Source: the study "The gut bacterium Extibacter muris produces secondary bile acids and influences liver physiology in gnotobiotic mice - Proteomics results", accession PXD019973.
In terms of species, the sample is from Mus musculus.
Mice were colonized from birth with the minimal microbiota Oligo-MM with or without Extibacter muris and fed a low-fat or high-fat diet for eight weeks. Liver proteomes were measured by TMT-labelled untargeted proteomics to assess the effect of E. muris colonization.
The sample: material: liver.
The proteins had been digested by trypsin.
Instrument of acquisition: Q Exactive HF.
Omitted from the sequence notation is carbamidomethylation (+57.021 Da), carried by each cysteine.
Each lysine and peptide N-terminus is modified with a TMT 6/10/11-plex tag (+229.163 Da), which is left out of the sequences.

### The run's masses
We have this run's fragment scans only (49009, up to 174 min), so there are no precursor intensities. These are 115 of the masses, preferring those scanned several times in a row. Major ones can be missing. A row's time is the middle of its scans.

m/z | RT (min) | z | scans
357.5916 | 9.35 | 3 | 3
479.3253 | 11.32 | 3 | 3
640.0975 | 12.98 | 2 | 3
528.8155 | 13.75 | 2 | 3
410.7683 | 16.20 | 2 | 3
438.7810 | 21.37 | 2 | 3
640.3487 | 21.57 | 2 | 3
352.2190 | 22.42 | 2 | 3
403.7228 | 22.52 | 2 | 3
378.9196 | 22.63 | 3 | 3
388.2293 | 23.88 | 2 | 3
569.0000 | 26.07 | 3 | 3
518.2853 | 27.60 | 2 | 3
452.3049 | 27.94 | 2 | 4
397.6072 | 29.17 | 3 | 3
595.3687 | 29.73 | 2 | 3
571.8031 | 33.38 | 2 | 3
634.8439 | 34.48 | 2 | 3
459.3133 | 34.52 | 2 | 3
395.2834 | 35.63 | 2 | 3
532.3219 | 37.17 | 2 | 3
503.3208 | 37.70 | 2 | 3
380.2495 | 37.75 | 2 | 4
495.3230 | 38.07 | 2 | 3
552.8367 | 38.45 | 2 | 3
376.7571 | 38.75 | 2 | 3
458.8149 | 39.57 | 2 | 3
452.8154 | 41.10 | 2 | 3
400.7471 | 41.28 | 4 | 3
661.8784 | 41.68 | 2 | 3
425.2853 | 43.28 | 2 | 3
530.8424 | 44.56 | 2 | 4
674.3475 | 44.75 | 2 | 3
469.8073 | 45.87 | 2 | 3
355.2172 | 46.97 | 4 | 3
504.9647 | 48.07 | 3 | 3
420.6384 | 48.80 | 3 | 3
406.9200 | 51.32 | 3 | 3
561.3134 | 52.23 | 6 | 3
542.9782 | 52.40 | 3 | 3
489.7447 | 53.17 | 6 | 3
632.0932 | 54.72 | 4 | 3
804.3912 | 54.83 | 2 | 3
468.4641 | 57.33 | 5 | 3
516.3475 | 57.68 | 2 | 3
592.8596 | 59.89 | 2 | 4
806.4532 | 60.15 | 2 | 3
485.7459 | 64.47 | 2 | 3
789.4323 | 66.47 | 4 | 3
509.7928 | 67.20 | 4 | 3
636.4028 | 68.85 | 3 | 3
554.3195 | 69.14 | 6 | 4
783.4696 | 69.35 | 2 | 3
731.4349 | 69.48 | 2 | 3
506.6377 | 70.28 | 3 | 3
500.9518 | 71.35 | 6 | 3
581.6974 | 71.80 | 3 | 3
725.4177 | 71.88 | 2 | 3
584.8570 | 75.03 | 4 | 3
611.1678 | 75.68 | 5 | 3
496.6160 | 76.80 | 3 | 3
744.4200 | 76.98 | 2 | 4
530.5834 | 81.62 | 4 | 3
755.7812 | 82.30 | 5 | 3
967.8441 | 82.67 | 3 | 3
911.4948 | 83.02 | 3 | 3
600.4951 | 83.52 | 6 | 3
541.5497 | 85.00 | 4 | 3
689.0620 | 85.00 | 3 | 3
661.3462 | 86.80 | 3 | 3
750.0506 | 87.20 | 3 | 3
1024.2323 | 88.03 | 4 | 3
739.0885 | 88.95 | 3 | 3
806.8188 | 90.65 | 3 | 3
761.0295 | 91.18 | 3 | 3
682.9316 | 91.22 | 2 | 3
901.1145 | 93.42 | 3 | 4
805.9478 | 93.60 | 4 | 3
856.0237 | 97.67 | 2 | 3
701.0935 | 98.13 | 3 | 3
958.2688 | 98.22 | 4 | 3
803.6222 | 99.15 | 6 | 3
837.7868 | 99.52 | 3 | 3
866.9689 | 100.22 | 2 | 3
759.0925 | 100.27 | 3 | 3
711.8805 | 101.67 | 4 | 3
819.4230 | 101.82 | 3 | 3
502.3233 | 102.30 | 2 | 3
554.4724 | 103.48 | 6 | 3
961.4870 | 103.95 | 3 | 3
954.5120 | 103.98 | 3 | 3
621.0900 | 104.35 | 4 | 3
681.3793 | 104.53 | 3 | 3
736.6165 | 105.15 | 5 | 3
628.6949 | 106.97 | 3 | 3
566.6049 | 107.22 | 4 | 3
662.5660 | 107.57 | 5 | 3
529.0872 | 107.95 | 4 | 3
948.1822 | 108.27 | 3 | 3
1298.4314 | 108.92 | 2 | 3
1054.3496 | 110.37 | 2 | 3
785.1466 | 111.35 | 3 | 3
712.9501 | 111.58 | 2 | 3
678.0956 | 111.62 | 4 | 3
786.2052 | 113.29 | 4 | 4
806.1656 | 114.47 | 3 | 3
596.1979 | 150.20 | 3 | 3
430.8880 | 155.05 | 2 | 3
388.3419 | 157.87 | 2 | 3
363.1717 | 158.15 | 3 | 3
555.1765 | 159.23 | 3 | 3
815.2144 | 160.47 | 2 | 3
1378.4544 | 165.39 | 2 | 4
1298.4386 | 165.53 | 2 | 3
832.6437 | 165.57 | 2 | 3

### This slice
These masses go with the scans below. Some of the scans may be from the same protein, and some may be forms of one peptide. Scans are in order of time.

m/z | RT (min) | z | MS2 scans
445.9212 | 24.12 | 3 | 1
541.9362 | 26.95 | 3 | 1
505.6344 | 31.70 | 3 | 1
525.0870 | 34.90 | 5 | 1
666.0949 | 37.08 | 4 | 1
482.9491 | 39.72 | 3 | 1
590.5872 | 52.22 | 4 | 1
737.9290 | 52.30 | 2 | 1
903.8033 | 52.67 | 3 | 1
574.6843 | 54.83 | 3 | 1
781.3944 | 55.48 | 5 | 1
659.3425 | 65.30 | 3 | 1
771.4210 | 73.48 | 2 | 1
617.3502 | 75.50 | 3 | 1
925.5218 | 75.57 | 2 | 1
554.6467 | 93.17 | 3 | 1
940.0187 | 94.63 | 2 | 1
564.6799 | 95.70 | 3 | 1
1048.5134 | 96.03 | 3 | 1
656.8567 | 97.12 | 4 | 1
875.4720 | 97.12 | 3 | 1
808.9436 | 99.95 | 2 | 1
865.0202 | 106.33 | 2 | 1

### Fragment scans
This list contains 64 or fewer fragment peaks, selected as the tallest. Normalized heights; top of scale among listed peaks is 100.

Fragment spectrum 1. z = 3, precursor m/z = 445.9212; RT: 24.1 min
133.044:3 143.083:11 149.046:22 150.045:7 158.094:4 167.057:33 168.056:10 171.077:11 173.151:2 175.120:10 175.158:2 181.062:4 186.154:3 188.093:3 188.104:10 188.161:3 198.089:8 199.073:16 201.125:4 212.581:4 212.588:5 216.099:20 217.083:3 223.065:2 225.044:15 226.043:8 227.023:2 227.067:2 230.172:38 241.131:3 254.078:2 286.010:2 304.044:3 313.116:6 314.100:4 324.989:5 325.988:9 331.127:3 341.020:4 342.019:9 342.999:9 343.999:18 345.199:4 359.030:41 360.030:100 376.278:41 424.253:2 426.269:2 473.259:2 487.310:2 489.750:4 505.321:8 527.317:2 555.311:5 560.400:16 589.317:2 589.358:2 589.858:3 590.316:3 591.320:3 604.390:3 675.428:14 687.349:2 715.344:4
Peak labels:
133.044 → immonium C(cam)
230.172 → tag ion
376.278 → y1+
426.269 → b2-NH3+
487.310 → y2-H2O+
505.321 → y2+
555.311 → b3-NH3+
604.390 → y3+
715.344 → b4-NH3+
Top candidate: GRECVEK
Chance of being right: 90%

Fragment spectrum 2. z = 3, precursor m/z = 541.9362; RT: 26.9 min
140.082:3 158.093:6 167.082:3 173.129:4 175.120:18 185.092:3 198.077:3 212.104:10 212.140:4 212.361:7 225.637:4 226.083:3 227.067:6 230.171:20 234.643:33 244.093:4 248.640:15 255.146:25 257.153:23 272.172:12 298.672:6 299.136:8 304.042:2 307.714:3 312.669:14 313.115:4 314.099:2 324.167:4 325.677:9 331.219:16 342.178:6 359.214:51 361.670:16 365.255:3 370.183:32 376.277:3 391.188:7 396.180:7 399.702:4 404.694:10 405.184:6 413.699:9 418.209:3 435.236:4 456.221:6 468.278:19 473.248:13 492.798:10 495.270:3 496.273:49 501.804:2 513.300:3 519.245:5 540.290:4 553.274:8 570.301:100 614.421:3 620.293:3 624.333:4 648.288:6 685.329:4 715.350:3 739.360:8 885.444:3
Peak labels:
158.093 → y1-NH3+
167.082 → internal SP-H2O
175.120 → y1+
185.092 → internal SP
212.104 → internal PN
230.171 → tag ion
244.093 → internal QD
248.640 → b2++
255.146 → y2-NH3+
272.172 → y2+
299.136 → internal PNS
312.669 → b3++
331.219 → a1+
342.178 → y3-NH3+
359.214 → b1+
361.670 → b4-NH3++
370.183 → b4++
404.694 → b5-H2O++
405.184 → b5-NH3++
413.699 → b5++
456.221 → y4-NH3+
468.278 → a2+
473.248 → y4+
496.273 → b2+
519.245 → b7-NH3++
553.274 → y5-NH3+
570.301 → y5+
624.333 → b3+
685.329 → y6+
739.360 → b4+
885.444 → y8+
Top candidate: EHQDSLDPNSPR
Chance of being right: 99%

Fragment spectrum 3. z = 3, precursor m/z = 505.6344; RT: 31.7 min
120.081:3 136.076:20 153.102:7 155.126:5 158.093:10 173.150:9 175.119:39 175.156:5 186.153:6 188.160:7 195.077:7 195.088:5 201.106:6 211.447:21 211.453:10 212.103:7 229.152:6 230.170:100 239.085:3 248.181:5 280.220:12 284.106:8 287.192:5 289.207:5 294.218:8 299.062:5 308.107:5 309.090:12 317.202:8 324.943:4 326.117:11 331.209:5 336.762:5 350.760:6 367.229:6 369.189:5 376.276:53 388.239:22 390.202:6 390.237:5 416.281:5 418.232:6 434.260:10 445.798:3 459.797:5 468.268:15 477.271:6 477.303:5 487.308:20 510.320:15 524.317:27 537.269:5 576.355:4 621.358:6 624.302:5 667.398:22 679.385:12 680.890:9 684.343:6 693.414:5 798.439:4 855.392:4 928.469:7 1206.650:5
Peak labels:
158.093 → y1-NH3+
175.119 → y1+
230.170 → tag ion
294.218 → b1++
331.209 → y3+
350.760 → b2++
416.281 → b3++
459.797 → b4++
468.268 → y4+
524.317 → b5++
621.358 → b7++
684.343 → y6+
928.469 → y8+
Top candidate: KLMSEHGVR
Chance of being right: 99%

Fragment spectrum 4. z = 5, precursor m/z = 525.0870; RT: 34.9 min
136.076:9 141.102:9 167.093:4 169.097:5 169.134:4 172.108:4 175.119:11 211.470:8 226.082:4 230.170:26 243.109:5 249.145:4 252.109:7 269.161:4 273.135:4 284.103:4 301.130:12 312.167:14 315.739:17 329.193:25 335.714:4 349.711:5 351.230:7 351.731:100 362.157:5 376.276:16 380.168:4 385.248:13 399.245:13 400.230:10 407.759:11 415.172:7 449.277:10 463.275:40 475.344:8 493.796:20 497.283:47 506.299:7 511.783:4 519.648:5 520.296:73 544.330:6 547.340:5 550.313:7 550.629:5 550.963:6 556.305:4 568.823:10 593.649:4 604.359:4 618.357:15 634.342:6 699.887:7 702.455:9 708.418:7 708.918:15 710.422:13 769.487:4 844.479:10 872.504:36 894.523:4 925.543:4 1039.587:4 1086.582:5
Peak labels:
136.076 → immonium Y
141.102 → internal PA-CO
169.097 → internal PA
175.119 → y1+
230.170 → tag ion
243.109 → internal QN
249.145 → y5++
252.109 → internal HN
273.135 → internal YH-CO
301.130 → internal YH
312.167 → y3-NH3+
329.193 → y3+
349.711 → b5++
380.168 → internal HNQ
399.245 → b6++
400.230 → y4+
415.172 → internal YHN
463.275 → b7++
497.283 → y5+
511.783 → b8-NH3++
520.296 → b8++
550.629 → b13+++
550.963 → b13+++ M+1
568.823 → b9++
618.357 → b10++
634.342 → y6+
699.887 → b11++
844.479 → y8+
925.543 → b7+
1039.587 → b8+
1086.582 → y10+
Top candidate: RPAGSVQNPVYHNQPLHPAPGR
Chance of being right: 98%

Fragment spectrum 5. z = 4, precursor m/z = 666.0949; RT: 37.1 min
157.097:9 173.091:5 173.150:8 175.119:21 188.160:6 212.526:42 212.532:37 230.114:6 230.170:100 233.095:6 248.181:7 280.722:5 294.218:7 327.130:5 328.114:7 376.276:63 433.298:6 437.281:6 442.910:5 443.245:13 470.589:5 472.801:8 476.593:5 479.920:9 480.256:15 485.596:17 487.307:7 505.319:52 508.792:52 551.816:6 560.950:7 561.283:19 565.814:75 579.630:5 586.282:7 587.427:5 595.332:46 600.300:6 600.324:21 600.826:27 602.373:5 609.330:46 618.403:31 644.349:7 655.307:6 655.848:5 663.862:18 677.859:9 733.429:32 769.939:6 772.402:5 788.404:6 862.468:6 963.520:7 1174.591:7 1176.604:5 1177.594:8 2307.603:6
Peak labels:
230.114 → internal TQ
230.170 → tag ion
294.218 → b1++
376.276 → y1+
487.307 → y2-H2O+
505.319 → y2+
508.792 → b5++
565.814 → b6++
587.427 → b1+
600.324 → b7-H2O++
600.826 → b7-H2O++ M+1
609.330 → b7++
618.403 → y3+
677.859 → b8++
733.429 → y4+
862.468 → y5+
963.520 → y6+
Top candidate: KQGEDNSHTQDTEDLEK
Chance of being right: 99%

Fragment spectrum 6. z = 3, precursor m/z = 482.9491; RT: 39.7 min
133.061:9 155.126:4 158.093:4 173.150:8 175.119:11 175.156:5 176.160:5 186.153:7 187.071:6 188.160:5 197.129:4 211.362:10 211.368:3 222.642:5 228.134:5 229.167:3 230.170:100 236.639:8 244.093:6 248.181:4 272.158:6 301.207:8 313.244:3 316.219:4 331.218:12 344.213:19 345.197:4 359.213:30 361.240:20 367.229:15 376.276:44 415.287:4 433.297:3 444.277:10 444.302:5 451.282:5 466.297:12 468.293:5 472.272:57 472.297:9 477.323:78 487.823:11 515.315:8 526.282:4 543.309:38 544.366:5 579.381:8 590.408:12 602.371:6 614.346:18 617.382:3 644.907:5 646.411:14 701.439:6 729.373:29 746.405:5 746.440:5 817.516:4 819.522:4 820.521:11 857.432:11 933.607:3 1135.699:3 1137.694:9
Peak labels:
187.071 → internal AD
230.170 → tag ion
244.093 → internal DQ
316.219 → a1+
344.213 → b1+
376.276 → y1+
444.277 → a2+
472.272 → b2+
477.323 → y2+
515.315 → a3+
526.282 → b3-NH3+
543.309 → b3+
590.408 → y3+
614.346 → b4+
701.439 → y4-NH3+
729.373 → b5+
857.432 → b6+
Top candidate: NQAADQITK
Chance of being right: 99%

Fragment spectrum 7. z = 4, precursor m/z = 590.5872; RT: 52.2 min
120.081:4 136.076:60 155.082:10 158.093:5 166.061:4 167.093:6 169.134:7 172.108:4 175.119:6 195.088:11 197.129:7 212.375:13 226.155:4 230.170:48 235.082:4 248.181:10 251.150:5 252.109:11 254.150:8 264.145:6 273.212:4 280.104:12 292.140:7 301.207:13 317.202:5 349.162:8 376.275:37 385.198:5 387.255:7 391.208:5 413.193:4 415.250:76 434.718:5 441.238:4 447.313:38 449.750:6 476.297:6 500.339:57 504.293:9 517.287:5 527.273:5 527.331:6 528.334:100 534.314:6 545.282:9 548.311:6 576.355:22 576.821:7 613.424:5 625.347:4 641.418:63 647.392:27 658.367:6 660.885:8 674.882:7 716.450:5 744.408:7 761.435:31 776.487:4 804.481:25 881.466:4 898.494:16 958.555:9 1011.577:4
Peak labels:
136.076 → immonium Y
155.082 → internal PG
167.093 → internal GH-CO
169.134 → internal PV-CO
195.088 → internal GH
197.129 → internal PV
230.170 → tag ion
251.150 → internal IH
252.109 → internal HN
254.150 → internal GPV
273.212 → a1+
292.140 → internal PGH
301.207 → b1+
349.162 → internal PGHG
376.275 → y1+
387.255 → a2+
391.208 → internal HGPV
415.250 → b2+
441.238 → y6-NH3++
447.313 → y2+
449.750 → y6++
500.339 → a3+
528.334 → b3+
545.282 → internal PGHGPV
548.311 → b8++
576.355 → y3+
576.821 → b9++
613.424 → a4+
625.347 → b10++
641.418 → b4+
647.392 → y4+
674.882 → b11++
744.408 → y5-NH3+
761.435 → y5+
776.487 → a5+
804.481 → b5+
881.466 → y6-NH3+
898.494 → y6+
958.555 → b7+
1011.577 → y7+
Top candidate: ANIIYPGHGPVIHNAEAK
Chance of being right: 99%

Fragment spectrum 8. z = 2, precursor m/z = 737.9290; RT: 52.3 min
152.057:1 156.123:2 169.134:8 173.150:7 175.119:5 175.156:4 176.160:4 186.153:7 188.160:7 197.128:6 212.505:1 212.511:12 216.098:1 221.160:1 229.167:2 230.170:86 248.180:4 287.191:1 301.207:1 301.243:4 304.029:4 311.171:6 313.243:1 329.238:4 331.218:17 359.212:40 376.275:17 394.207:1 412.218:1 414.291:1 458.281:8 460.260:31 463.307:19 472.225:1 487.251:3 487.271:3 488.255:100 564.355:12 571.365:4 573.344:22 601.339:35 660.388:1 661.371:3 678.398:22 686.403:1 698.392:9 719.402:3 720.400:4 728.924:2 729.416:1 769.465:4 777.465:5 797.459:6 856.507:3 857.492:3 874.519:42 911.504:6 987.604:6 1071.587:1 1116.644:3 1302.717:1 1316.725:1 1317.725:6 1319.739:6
Peak labels:
169.134 → internal PV-CO
197.128 → internal PV
216.098 → internal NT
230.170 → tag ion
311.171 → internal PVN
331.218 → a1+
359.212 → b1+
376.275 → y1+
412.218 → internal PVNT
460.260 → a2+
463.307 → y2+
488.255 → b2+
564.355 → y3+
573.344 → a3+
601.339 → b3+
660.388 → y4-H2O+
661.371 → y4-NH3+
678.398 → y4+
698.392 → b4+
728.924 → prec-H2O++
729.416 → prec-NH3++
769.465 → a5+
777.465 → y5+
797.459 → b5+
856.507 → y6-H2O+
857.492 → y6-NH3+
874.519 → y6+
911.504 → b6+
987.604 → y7+
1116.644 → y8+
Top candidate: EELPVNTSK
Chance of being right: 99%

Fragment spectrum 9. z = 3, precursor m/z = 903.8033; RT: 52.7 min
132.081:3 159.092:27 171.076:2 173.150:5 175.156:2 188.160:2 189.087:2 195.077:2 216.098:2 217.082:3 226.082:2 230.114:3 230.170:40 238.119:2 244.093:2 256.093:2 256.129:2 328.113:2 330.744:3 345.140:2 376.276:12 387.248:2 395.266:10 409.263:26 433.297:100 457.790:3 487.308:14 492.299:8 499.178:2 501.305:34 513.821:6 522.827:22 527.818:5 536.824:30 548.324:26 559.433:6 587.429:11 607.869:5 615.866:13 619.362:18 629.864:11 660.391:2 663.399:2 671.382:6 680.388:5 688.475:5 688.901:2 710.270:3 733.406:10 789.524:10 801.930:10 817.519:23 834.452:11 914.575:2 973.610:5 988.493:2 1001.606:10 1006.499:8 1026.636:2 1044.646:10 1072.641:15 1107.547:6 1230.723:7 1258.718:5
Peak labels:
159.092 → immonium W
189.087 → internal DT-CO
216.098 → internal TN
217.082 → internal DT
230.114 → internal TQ
230.170 → tag ion
238.119 → internal PSA-H2O
244.093 → internal QD
256.129 → internal PSA
345.140 → internal TQD
376.276 → y1+
409.263 → b3++
433.297 → y2+
457.790 → b4++
492.299 → b5-H2O++
501.305 → b5++
527.818 → b6-H2O++
536.824 → b6++
548.324 → y3+
559.433 → a1+
587.429 → b1+
619.362 → y4+
629.864 → b7++
671.382 → b8-H2O++
680.388 → b8++
688.475 → b2+
733.406 → y5+
789.524 → a3+
801.930 → b10++
817.519 → b3+
834.452 → y6+
914.575 → b4+
973.610 → a5+
988.493 → y8-H2O+
1001.606 → b5+
1006.499 → y8+
1044.646 → a6+
1072.641 → b6+
1107.547 → y9+
1230.723 → a7+
1258.718 → b7+
Top candidate: KTEPSAWTQDTGDTNAN(+0.98)GK
Chance of being right: 99%

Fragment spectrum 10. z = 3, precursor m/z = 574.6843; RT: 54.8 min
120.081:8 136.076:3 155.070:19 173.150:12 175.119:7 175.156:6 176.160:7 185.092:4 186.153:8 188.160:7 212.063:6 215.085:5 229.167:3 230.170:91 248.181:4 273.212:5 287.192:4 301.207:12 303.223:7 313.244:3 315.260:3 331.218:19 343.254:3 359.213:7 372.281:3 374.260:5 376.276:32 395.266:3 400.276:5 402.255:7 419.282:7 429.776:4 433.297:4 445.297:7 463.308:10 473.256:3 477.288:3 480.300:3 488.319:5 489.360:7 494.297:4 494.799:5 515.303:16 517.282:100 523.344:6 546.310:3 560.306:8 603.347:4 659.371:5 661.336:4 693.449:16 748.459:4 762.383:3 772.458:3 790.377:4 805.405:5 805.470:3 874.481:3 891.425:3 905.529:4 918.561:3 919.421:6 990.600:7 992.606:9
Peak labels:
120.081 → immonium F
230.170 → tag ion
331.218 → a1+
359.213 → b1+
376.276 → y1+
515.303 → b5++
523.344 → y2+
693.449 → y4+
905.529 → y6+
Top candidate: ETKPN(+0.98)GIFK
Chance of being right: 98%

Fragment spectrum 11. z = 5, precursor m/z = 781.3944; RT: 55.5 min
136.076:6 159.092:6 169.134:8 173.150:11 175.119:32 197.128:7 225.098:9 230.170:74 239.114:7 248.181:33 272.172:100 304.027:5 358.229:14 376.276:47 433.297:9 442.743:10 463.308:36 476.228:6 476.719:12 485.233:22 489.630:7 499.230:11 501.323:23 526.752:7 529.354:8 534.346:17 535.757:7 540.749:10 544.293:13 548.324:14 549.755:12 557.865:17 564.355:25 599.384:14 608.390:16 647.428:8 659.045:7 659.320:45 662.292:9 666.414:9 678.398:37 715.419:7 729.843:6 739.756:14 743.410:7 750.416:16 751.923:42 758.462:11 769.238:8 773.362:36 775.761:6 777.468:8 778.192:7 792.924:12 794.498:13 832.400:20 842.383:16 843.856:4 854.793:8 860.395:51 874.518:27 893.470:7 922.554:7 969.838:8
Against scan 8, the neutral mass is about 2428.09 Da heavier. The peaks in common include scan 8's y1+, y2+, y3+, y4+, y5+ and y6+.
Peak labels:
169.134 → internal PV-CO
197.128 → internal PV
225.098 → internal SH
230.170 → tag ion
239.114 → internal HT
358.229 → b1+
376.276 → y1+
463.308 → y2+
499.230 → b7++
540.749 → b8-H2O++
544.293 → b3+
549.755 → b8++
564.355 → y3+
659.045 → y13+++
659.320 → b4+
662.292 → b10-H2O++
678.398 → y4+
715.419 → internal DLEK
739.756 → y15+++
743.410 → y11-NH3++
751.923 → y11++
773.362 → b5+
777.468 → y5+
832.400 → a6+
842.383 → b6-H2O+
843.856 → b13++
854.793 → y18+++
860.395 → b6+
874.518 → y6+
Top candidate: QGEDNSHTQDTEDLEKDTREELPVNTSK
Chance of being right: 99%

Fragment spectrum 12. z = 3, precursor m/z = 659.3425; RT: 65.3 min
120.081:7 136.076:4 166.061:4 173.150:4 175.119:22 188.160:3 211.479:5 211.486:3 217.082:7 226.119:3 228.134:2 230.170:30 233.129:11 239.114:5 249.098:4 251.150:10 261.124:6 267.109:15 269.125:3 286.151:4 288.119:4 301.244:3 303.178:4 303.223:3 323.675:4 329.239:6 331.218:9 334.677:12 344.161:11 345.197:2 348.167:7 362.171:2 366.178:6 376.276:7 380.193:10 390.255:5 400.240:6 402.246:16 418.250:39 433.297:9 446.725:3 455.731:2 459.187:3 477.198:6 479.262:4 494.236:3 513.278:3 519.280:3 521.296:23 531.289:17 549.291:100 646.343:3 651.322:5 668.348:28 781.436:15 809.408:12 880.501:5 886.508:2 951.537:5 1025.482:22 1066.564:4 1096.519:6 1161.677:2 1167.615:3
Peak labels:
136.076 → immonium Y
175.119 → y1+
217.082 → internal TD
228.134 → internal VQ
230.170 → tag ion
233.129 → internal PY-CO
239.114 → internal HE-CO
249.098 → internal HE-H2O
251.150 → internal IH
261.124 → internal PY
267.109 → internal HE
286.151 → y2-NH3+
288.119 → internal TDA
303.178 → y2+
303.223 → a1+
331.218 → b1+
334.677 → y5++
344.161 → internal PYT-H2O
348.167 → internal HEV-H2O
362.171 → internal PYT
366.178 → internal HEV
380.193 → internal IHE
390.255 → a2+
400.240 → b2-H2O+
402.246 → y3+
418.250 → b2+
477.198 → internal PYTD
479.262 → internal VIHE
494.236 → internal HEVQ
513.278 → y4-H2O+
521.296 → a3+
531.289 → y4+
549.291 → b3+
646.343 → b4+
651.322 → y5-NH3+
668.348 → y5+
781.436 → y6+
809.408 → b5+
880.501 → y7+
951.537 → y8+
1025.482 → b7+
1066.564 → y9+
1096.519 → b8+
1167.615 → y10+
Top candidate: TSMPYTDAVIHEVQR
Chance of being right: 99%

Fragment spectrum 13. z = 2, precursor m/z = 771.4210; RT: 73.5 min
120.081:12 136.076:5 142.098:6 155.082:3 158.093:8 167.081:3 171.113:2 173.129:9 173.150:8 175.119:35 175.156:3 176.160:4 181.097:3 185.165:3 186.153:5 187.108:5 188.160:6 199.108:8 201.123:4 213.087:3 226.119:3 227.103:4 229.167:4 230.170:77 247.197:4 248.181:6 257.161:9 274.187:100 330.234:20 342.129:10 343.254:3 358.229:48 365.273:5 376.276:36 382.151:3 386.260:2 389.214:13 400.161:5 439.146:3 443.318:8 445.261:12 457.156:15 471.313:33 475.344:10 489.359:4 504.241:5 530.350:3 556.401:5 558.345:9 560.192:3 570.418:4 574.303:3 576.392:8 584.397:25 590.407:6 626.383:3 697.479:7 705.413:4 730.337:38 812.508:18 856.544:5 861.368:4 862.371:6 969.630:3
Peak labels:
158.093 → y1-NH3+
175.119 → y1+
199.108 → internal PE-CO
213.087 → internal DP
227.103 → internal PE
230.170 → tag ion
257.161 → y2-NH3+
274.187 → y2+
330.234 → a1+
342.129 → internal DPE
358.229 → b1+
389.214 → y3+
443.318 → a2+
457.156 → internal DPED
471.313 → b2+
504.241 → y4+
556.401 → a3+
584.397 → b3+
697.479 → b4+
730.337 → y6+
812.508 → b5+
Top candidate: QLLIDPEDDVR
Chance of being right: 99%

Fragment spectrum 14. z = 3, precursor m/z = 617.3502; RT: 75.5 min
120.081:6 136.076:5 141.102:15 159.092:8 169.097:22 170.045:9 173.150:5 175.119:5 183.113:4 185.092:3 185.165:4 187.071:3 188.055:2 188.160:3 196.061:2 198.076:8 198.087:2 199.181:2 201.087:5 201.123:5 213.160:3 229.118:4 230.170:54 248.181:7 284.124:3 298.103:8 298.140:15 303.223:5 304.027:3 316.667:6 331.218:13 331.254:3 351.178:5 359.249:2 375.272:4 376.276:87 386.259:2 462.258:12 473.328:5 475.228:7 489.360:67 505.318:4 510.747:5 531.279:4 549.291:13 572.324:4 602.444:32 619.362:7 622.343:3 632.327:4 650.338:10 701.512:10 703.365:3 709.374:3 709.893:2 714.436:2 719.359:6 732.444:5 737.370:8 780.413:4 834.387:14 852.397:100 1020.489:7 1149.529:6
Peak labels:
141.102 → internal PA-CO
169.097 → internal PA
185.165 → internal VL-CO
201.087 → internal AE
201.123 → internal EV-CO
213.160 → internal VL
229.118 → internal EV
230.170 → tag ion
284.124 → internal DPA
298.140 → internal PAE
303.223 → a1+
331.218 → b1+
359.249 → y1-NH3+
376.276 → y1+
462.258 → b2+
489.360 → y2+
531.279 → b3-H2O+
549.291 → b3+
602.444 → y3+
622.343 → a4+
632.327 → b4-H2O+
650.338 → b4+
701.512 → y4+
709.374 → a5+
719.359 → b5-H2O+
737.370 → b5+
834.387 → b6-H2O+
852.397 → b6+
1020.489 → b8+
1149.529 → b9+
Top candidate: TMSTSDPAEVLIK
Chance of being right: 99%

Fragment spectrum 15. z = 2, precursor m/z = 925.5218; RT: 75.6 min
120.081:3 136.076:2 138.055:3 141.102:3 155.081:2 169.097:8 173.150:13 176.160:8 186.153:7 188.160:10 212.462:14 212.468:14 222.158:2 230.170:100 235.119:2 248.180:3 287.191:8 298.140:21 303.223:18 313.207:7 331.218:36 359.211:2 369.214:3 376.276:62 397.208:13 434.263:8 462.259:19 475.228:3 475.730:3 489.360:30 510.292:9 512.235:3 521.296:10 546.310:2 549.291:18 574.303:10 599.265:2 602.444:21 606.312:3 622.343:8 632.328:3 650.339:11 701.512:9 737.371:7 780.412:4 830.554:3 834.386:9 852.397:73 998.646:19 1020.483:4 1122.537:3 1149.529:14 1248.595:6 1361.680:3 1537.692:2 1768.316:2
Same neutral mass as scan 14, at another charge and at about the same time. The peaks in common include that scan's b5+, b6+, b8+, b9+, y1+, y2+, y3+ and y4+.
Peak labels:
141.102 → internal PA-CO
169.097 → internal PA
230.170 → tag ion
298.140 → internal PAE
303.223 → a1+
331.218 → b1+
376.276 → y1+
397.208 → internal PAEV
434.263 → a2+
462.259 → b2+
489.360 → y2+
510.292 → internal PAEVL
521.296 → a3+
549.291 → b3+
602.444 → y3+
622.343 → a4+
632.328 → b4-H2O+
650.339 → b4+
701.512 → y4+
737.371 → b5+
830.554 → y5+
834.386 → b6-H2O+
852.397 → b6+
998.646 → y7+
1020.483 → b8+
1149.529 → b9+
1248.595 → b10+
1361.680 → b11+
Top candidate: TMSTSDPAEVLIK
Chance of being right: 99%

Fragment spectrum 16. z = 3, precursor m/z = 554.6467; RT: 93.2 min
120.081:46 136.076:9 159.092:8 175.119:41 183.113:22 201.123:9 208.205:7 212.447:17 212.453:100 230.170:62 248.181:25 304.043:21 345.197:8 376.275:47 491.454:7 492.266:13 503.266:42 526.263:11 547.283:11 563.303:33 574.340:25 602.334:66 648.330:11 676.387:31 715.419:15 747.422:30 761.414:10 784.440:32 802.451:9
Peak labels:
175.119 → y1+
230.170 → tag ion
345.197 → b1+
503.266 → b3+
547.283 → y5+
574.340 → a4+
602.334 → b4+
648.330 → y6+
715.419 → b5+
761.414 → y7+
784.440 → b6-H2O+
802.451 → b6+
Top candidate: DTGVISVLTSGLDR
Chance of being right: 99%

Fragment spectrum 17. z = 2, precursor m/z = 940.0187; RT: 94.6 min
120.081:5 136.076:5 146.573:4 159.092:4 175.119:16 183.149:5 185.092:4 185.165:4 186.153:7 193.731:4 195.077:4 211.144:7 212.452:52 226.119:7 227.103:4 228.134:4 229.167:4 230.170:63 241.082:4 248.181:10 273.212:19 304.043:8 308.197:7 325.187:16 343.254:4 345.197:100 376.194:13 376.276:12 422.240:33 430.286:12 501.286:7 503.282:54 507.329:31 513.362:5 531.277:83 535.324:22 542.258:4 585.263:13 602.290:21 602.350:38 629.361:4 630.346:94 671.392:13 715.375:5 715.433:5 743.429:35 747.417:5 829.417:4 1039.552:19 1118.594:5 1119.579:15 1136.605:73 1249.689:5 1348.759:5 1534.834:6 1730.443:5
Peak labels:
159.092 → immonium W
175.119 → y1+
183.149 → internal IP-CO
211.144 → internal IP
227.103 → internal PE
228.134 → internal IN
230.170 → tag ion
308.197 → internal IPP
325.187 → internal PIN
345.197 → b1+
376.194 → y3+
422.240 → internal PPIN
503.282 → a2+
531.277 → b2+
535.324 → internal PPINL
585.263 → y5-NH3+
602.290 → y5+
602.350 → a3+
630.346 → b3+
715.375 → y6+
715.433 → a4+
743.429 → b4+
829.417 → y7+
1039.552 → y9+
1118.594 → y10-H2O+
1119.579 → y10-NH3+
1136.605 → y10+
1249.689 → y11+
1348.759 → y12+
1534.834 → y13+
Top candidate: DWVIPPINLPENSR
Chance of being right: 99%

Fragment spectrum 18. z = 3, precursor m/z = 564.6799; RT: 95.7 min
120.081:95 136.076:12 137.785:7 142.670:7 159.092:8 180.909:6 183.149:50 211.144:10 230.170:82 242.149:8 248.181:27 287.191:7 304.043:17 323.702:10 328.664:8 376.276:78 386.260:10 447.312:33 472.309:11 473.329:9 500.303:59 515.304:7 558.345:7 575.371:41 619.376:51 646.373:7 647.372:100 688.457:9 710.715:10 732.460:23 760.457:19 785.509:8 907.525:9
Peak labels:
120.081 → immonium F
183.149 → internal PI-CO
211.144 → internal PI
230.170 → tag ion
242.149 → internal IQ
287.191 → b1+
376.276 → y1+
386.260 → b2+
447.312 → y2+
472.309 → a3+
500.303 → b3+
558.345 → y3-NH3+
575.371 → y3+
619.376 → a4+
647.372 → b4+
688.457 → y4+
732.460 → a5+
760.457 → b5+
785.509 → y5+
907.525 → b6+
Top candidate: GVNFLFPIQAK
Chance of being right: 99%

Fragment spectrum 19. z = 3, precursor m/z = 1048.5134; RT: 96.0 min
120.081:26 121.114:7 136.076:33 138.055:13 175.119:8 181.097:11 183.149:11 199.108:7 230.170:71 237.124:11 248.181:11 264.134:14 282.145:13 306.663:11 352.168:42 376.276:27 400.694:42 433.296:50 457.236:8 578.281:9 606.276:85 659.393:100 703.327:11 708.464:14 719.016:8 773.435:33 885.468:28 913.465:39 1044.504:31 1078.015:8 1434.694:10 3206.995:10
Peak labels:
136.076 → immonium Y
181.097 → internal PT-H2O
199.108 → internal PT
230.170 → tag ion
376.276 → y1+
433.296 → y2+
578.281 → a3+
606.276 → b3+
659.393 → y4+
703.327 → b4+
773.435 → y5+
885.468 → a6+
913.465 → b6+
1044.504 → b7+
1434.694 → b10+
Top candidate: DTCPPLMLYNPTTYQMDVNPEGK picked at isotope +1
Chance of being right: 85%
Next best: DTCPPLMLYNPTTYQ(+0.98)MDVNPEGK, 5%
Either deamidation, or the instrument picked a heavier isotope.

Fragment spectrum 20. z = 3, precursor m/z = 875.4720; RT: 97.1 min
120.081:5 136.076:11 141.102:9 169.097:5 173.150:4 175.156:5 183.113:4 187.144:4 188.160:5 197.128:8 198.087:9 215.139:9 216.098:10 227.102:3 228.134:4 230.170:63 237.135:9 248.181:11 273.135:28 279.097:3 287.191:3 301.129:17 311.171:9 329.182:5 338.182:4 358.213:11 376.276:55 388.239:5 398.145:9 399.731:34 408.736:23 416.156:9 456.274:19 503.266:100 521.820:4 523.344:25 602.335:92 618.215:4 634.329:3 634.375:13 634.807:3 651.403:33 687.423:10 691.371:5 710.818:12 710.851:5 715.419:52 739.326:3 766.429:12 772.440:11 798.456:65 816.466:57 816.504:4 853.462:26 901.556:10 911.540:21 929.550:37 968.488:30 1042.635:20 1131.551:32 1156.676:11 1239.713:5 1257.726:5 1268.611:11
Peak labels:
120.081 → immonium F
136.076 → immonium Y
187.144 → internal IT-CO
197.128 → internal IT-H2O
198.087 → internal NT-H2O
215.139 → internal IT
216.098 → internal NT
228.134 → internal LN
230.170 → tag ion
237.135 → internal VH
273.135 → internal HY-CO
279.097 → internal YD
287.191 → b1+
301.129 → internal HY
311.171 → internal LNT-H2O
329.182 → internal LNT
338.182 → internal TVH
376.276 → y1+
388.239 → b2+
416.156 → internal HYD
503.266 → b3+
523.344 → y2+
602.335 → b4+
634.375 → y3-NH3+
634.807 → y8++
651.403 → y3+
687.423 → a5+
715.419 → b5+
766.429 → y4+
798.456 → b6-H2O+
816.466 → b6+
853.462 → y5+
901.556 → a7+
911.540 → b7-H2O+
929.550 → b7+
968.488 → y6+
1042.635 → b8+
1131.551 → y7+
1156.676 → b9+
1239.713 → b10-H2O+
1257.726 → b10+
1268.611 → y8+
Top candidate: GTDVITLLNTVHYDSDQFK
Chance of being right: 99%

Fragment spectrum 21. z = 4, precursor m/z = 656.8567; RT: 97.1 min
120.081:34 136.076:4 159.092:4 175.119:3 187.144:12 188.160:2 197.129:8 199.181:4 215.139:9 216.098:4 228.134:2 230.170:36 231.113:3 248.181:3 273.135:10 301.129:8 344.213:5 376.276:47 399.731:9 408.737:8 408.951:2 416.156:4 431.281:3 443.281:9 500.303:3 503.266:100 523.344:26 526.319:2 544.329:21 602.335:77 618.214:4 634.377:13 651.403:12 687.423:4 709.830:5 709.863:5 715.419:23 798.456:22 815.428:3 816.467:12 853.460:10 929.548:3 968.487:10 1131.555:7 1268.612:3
Same neutral mass as scan 20, at another charge and at about the same time. The peaks in common include scan 20's b7+, y1+, y2+, y3+, y5+, y6+, y7+ and y8+.
Peak labels:
120.081 → immonium F
136.076 → immonium Y
187.144 → internal IT-CO
197.129 → internal IT-H2O
215.139 → internal IT
216.098 → internal NT
228.134 → internal LN
230.170 → tag ion
273.135 → internal HY-CO
301.129 → internal HY
376.276 → y1+
416.156 → internal HYD
503.266 → b3+
523.344 → y2+
602.335 → b4+
634.377 → y3-NH3+
651.403 → y3+
687.423 → a5+
715.419 → b5+
798.456 → b6-H2O+
816.467 → b6+
853.460 → y5+
929.548 → b7+
968.487 → y6+
1131.555 → y7+
1268.612 → y8+
Top candidate: GTDVITLLNTVHYDSDQFK
Chance of being right: 99%

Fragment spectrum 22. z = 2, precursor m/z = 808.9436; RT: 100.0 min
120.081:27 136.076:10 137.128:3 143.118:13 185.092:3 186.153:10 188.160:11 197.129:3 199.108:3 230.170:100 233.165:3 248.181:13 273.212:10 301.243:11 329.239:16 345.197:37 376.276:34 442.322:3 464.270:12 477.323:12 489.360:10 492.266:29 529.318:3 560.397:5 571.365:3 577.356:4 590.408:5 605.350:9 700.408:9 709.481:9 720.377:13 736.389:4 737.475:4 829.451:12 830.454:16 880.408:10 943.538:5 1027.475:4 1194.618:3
Peak labels:
120.081 → immonium F
230.170 → tag ion
345.197 → b1+
376.276 → y1+
464.270 → a2+
477.323 → y2+
492.266 → b2+
577.356 → a3+
590.408 → y3+
605.350 → b3+
720.377 → b4+
737.475 → y4+
880.408 → b5+
1027.475 → b6+
Top candidate: DFIDCFLTK
Chance of being right: 99%
Another precursor seems to contribute: VLEEELLALK (2+), giving b2+ 442.322, y2+ 489.360, y3+ 560.397, b3+ 571.365, b4+ 700.408, b5+ 829.451

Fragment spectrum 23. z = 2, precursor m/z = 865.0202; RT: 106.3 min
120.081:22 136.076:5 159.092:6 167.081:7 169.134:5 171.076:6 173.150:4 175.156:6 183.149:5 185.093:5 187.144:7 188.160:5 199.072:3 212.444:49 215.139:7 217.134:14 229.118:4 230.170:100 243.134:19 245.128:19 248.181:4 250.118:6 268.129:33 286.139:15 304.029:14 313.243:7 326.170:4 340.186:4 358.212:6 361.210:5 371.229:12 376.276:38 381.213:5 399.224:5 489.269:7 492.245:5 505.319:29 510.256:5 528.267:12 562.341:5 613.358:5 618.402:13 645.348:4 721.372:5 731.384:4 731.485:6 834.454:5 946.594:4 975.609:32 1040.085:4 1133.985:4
Peak labels: none
Top candidate: no confident match

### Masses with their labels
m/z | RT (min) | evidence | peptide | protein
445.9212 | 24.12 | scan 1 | GRECVEK | Egfr
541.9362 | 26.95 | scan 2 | EHQDSLDPNSPR | Cyp2f2
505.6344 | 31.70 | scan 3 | KLMSEHGVR | Suclg2
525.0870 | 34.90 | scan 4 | RPAGSVQNPVYHNQPLHPAPGR | Egfr
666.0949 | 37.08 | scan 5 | KQGEDNSHTQDTEDLEK | Mtdh
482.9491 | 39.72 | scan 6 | NQAADQITK | Suclg2
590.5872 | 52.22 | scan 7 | ANIIYPGHGPVIHNAEAK | Lactb2
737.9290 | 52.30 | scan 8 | EELPVNTSK | Mtdh
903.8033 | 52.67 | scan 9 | KTEPSAWTQDTGDTNAN(+0.98)GK | Mtdh
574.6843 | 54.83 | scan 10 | ETKPN(+0.98)GIFK | Egfr
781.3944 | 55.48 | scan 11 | QGEDNSHTQDTEDLEKDTREELPVNTSK | Mtdh
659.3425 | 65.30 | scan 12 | TSMPYTDAVIHEVQR | Cyp2f2
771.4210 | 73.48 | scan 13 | QLLIDPEDDVR | Cdh2 (or a close relative)
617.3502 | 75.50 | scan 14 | TMSTSDPAEVLIK | Mtdh
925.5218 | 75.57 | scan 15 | TMSTSDPAEVLIK | Mtdh
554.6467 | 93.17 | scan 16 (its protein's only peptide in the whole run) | DTGVISVLTSGLDR | Cdh1 (rests on one peptide)
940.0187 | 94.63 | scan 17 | DWVIPPINLPENSR | Cdh2
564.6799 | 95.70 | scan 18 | GVNFLFPIQAK | Ddx21
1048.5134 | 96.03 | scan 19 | DTCPPLMLYNPTTYQMDVNPEGK picked at isotope +1 | Egfr
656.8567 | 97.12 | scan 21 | GTDVITLLNTVHYDSDQFK | Cyp2f2
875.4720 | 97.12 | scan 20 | GTDVITLLNTVHYDSDQFK | Cyp2f2
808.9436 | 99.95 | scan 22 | DFIDCFLTK | Cyp2f2
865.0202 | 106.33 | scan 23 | unlabelled | -

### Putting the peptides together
- Scans 1, 4, 10 and 19: 4 peptides of Epidermal growth factor receptor (Egfr, Q01279). These scans cover residues 262-284, 532-538, 1100-1121 and 1180-1188 of its 1210 residues.
- Scans 2, 12, 20, 21 and 22: 4 peptides of Cytochrome P450 2F2 (Cyp2f2, P33267). These scans cover residues 251-271, 344-358 and 385-403 of its 491 residues.
- Scans 3 and 6: 2 peptides of Succinate--CoA ligase [GDP-forming] subunit beta, mitochondrial (Suclg2, Q9Z2I8). These scans cover residues 48-56 and 220-228 of its 433 residues.
- Scans 5, 8, 9, 11, 14 and 15: 5 peptides of Protein LYRIC (Mtdh, Q80WJ7). These scans cover residues 313-331, 448-476 and 489-501 of its 579 residues.
- Scans 13 and 17: 2 peptides of Cadherin-2 (Cdh2, P15116). These scans cover residues 160-173 and 757-767 of its 906 residues. 1 of the peptides could also come from a close relative.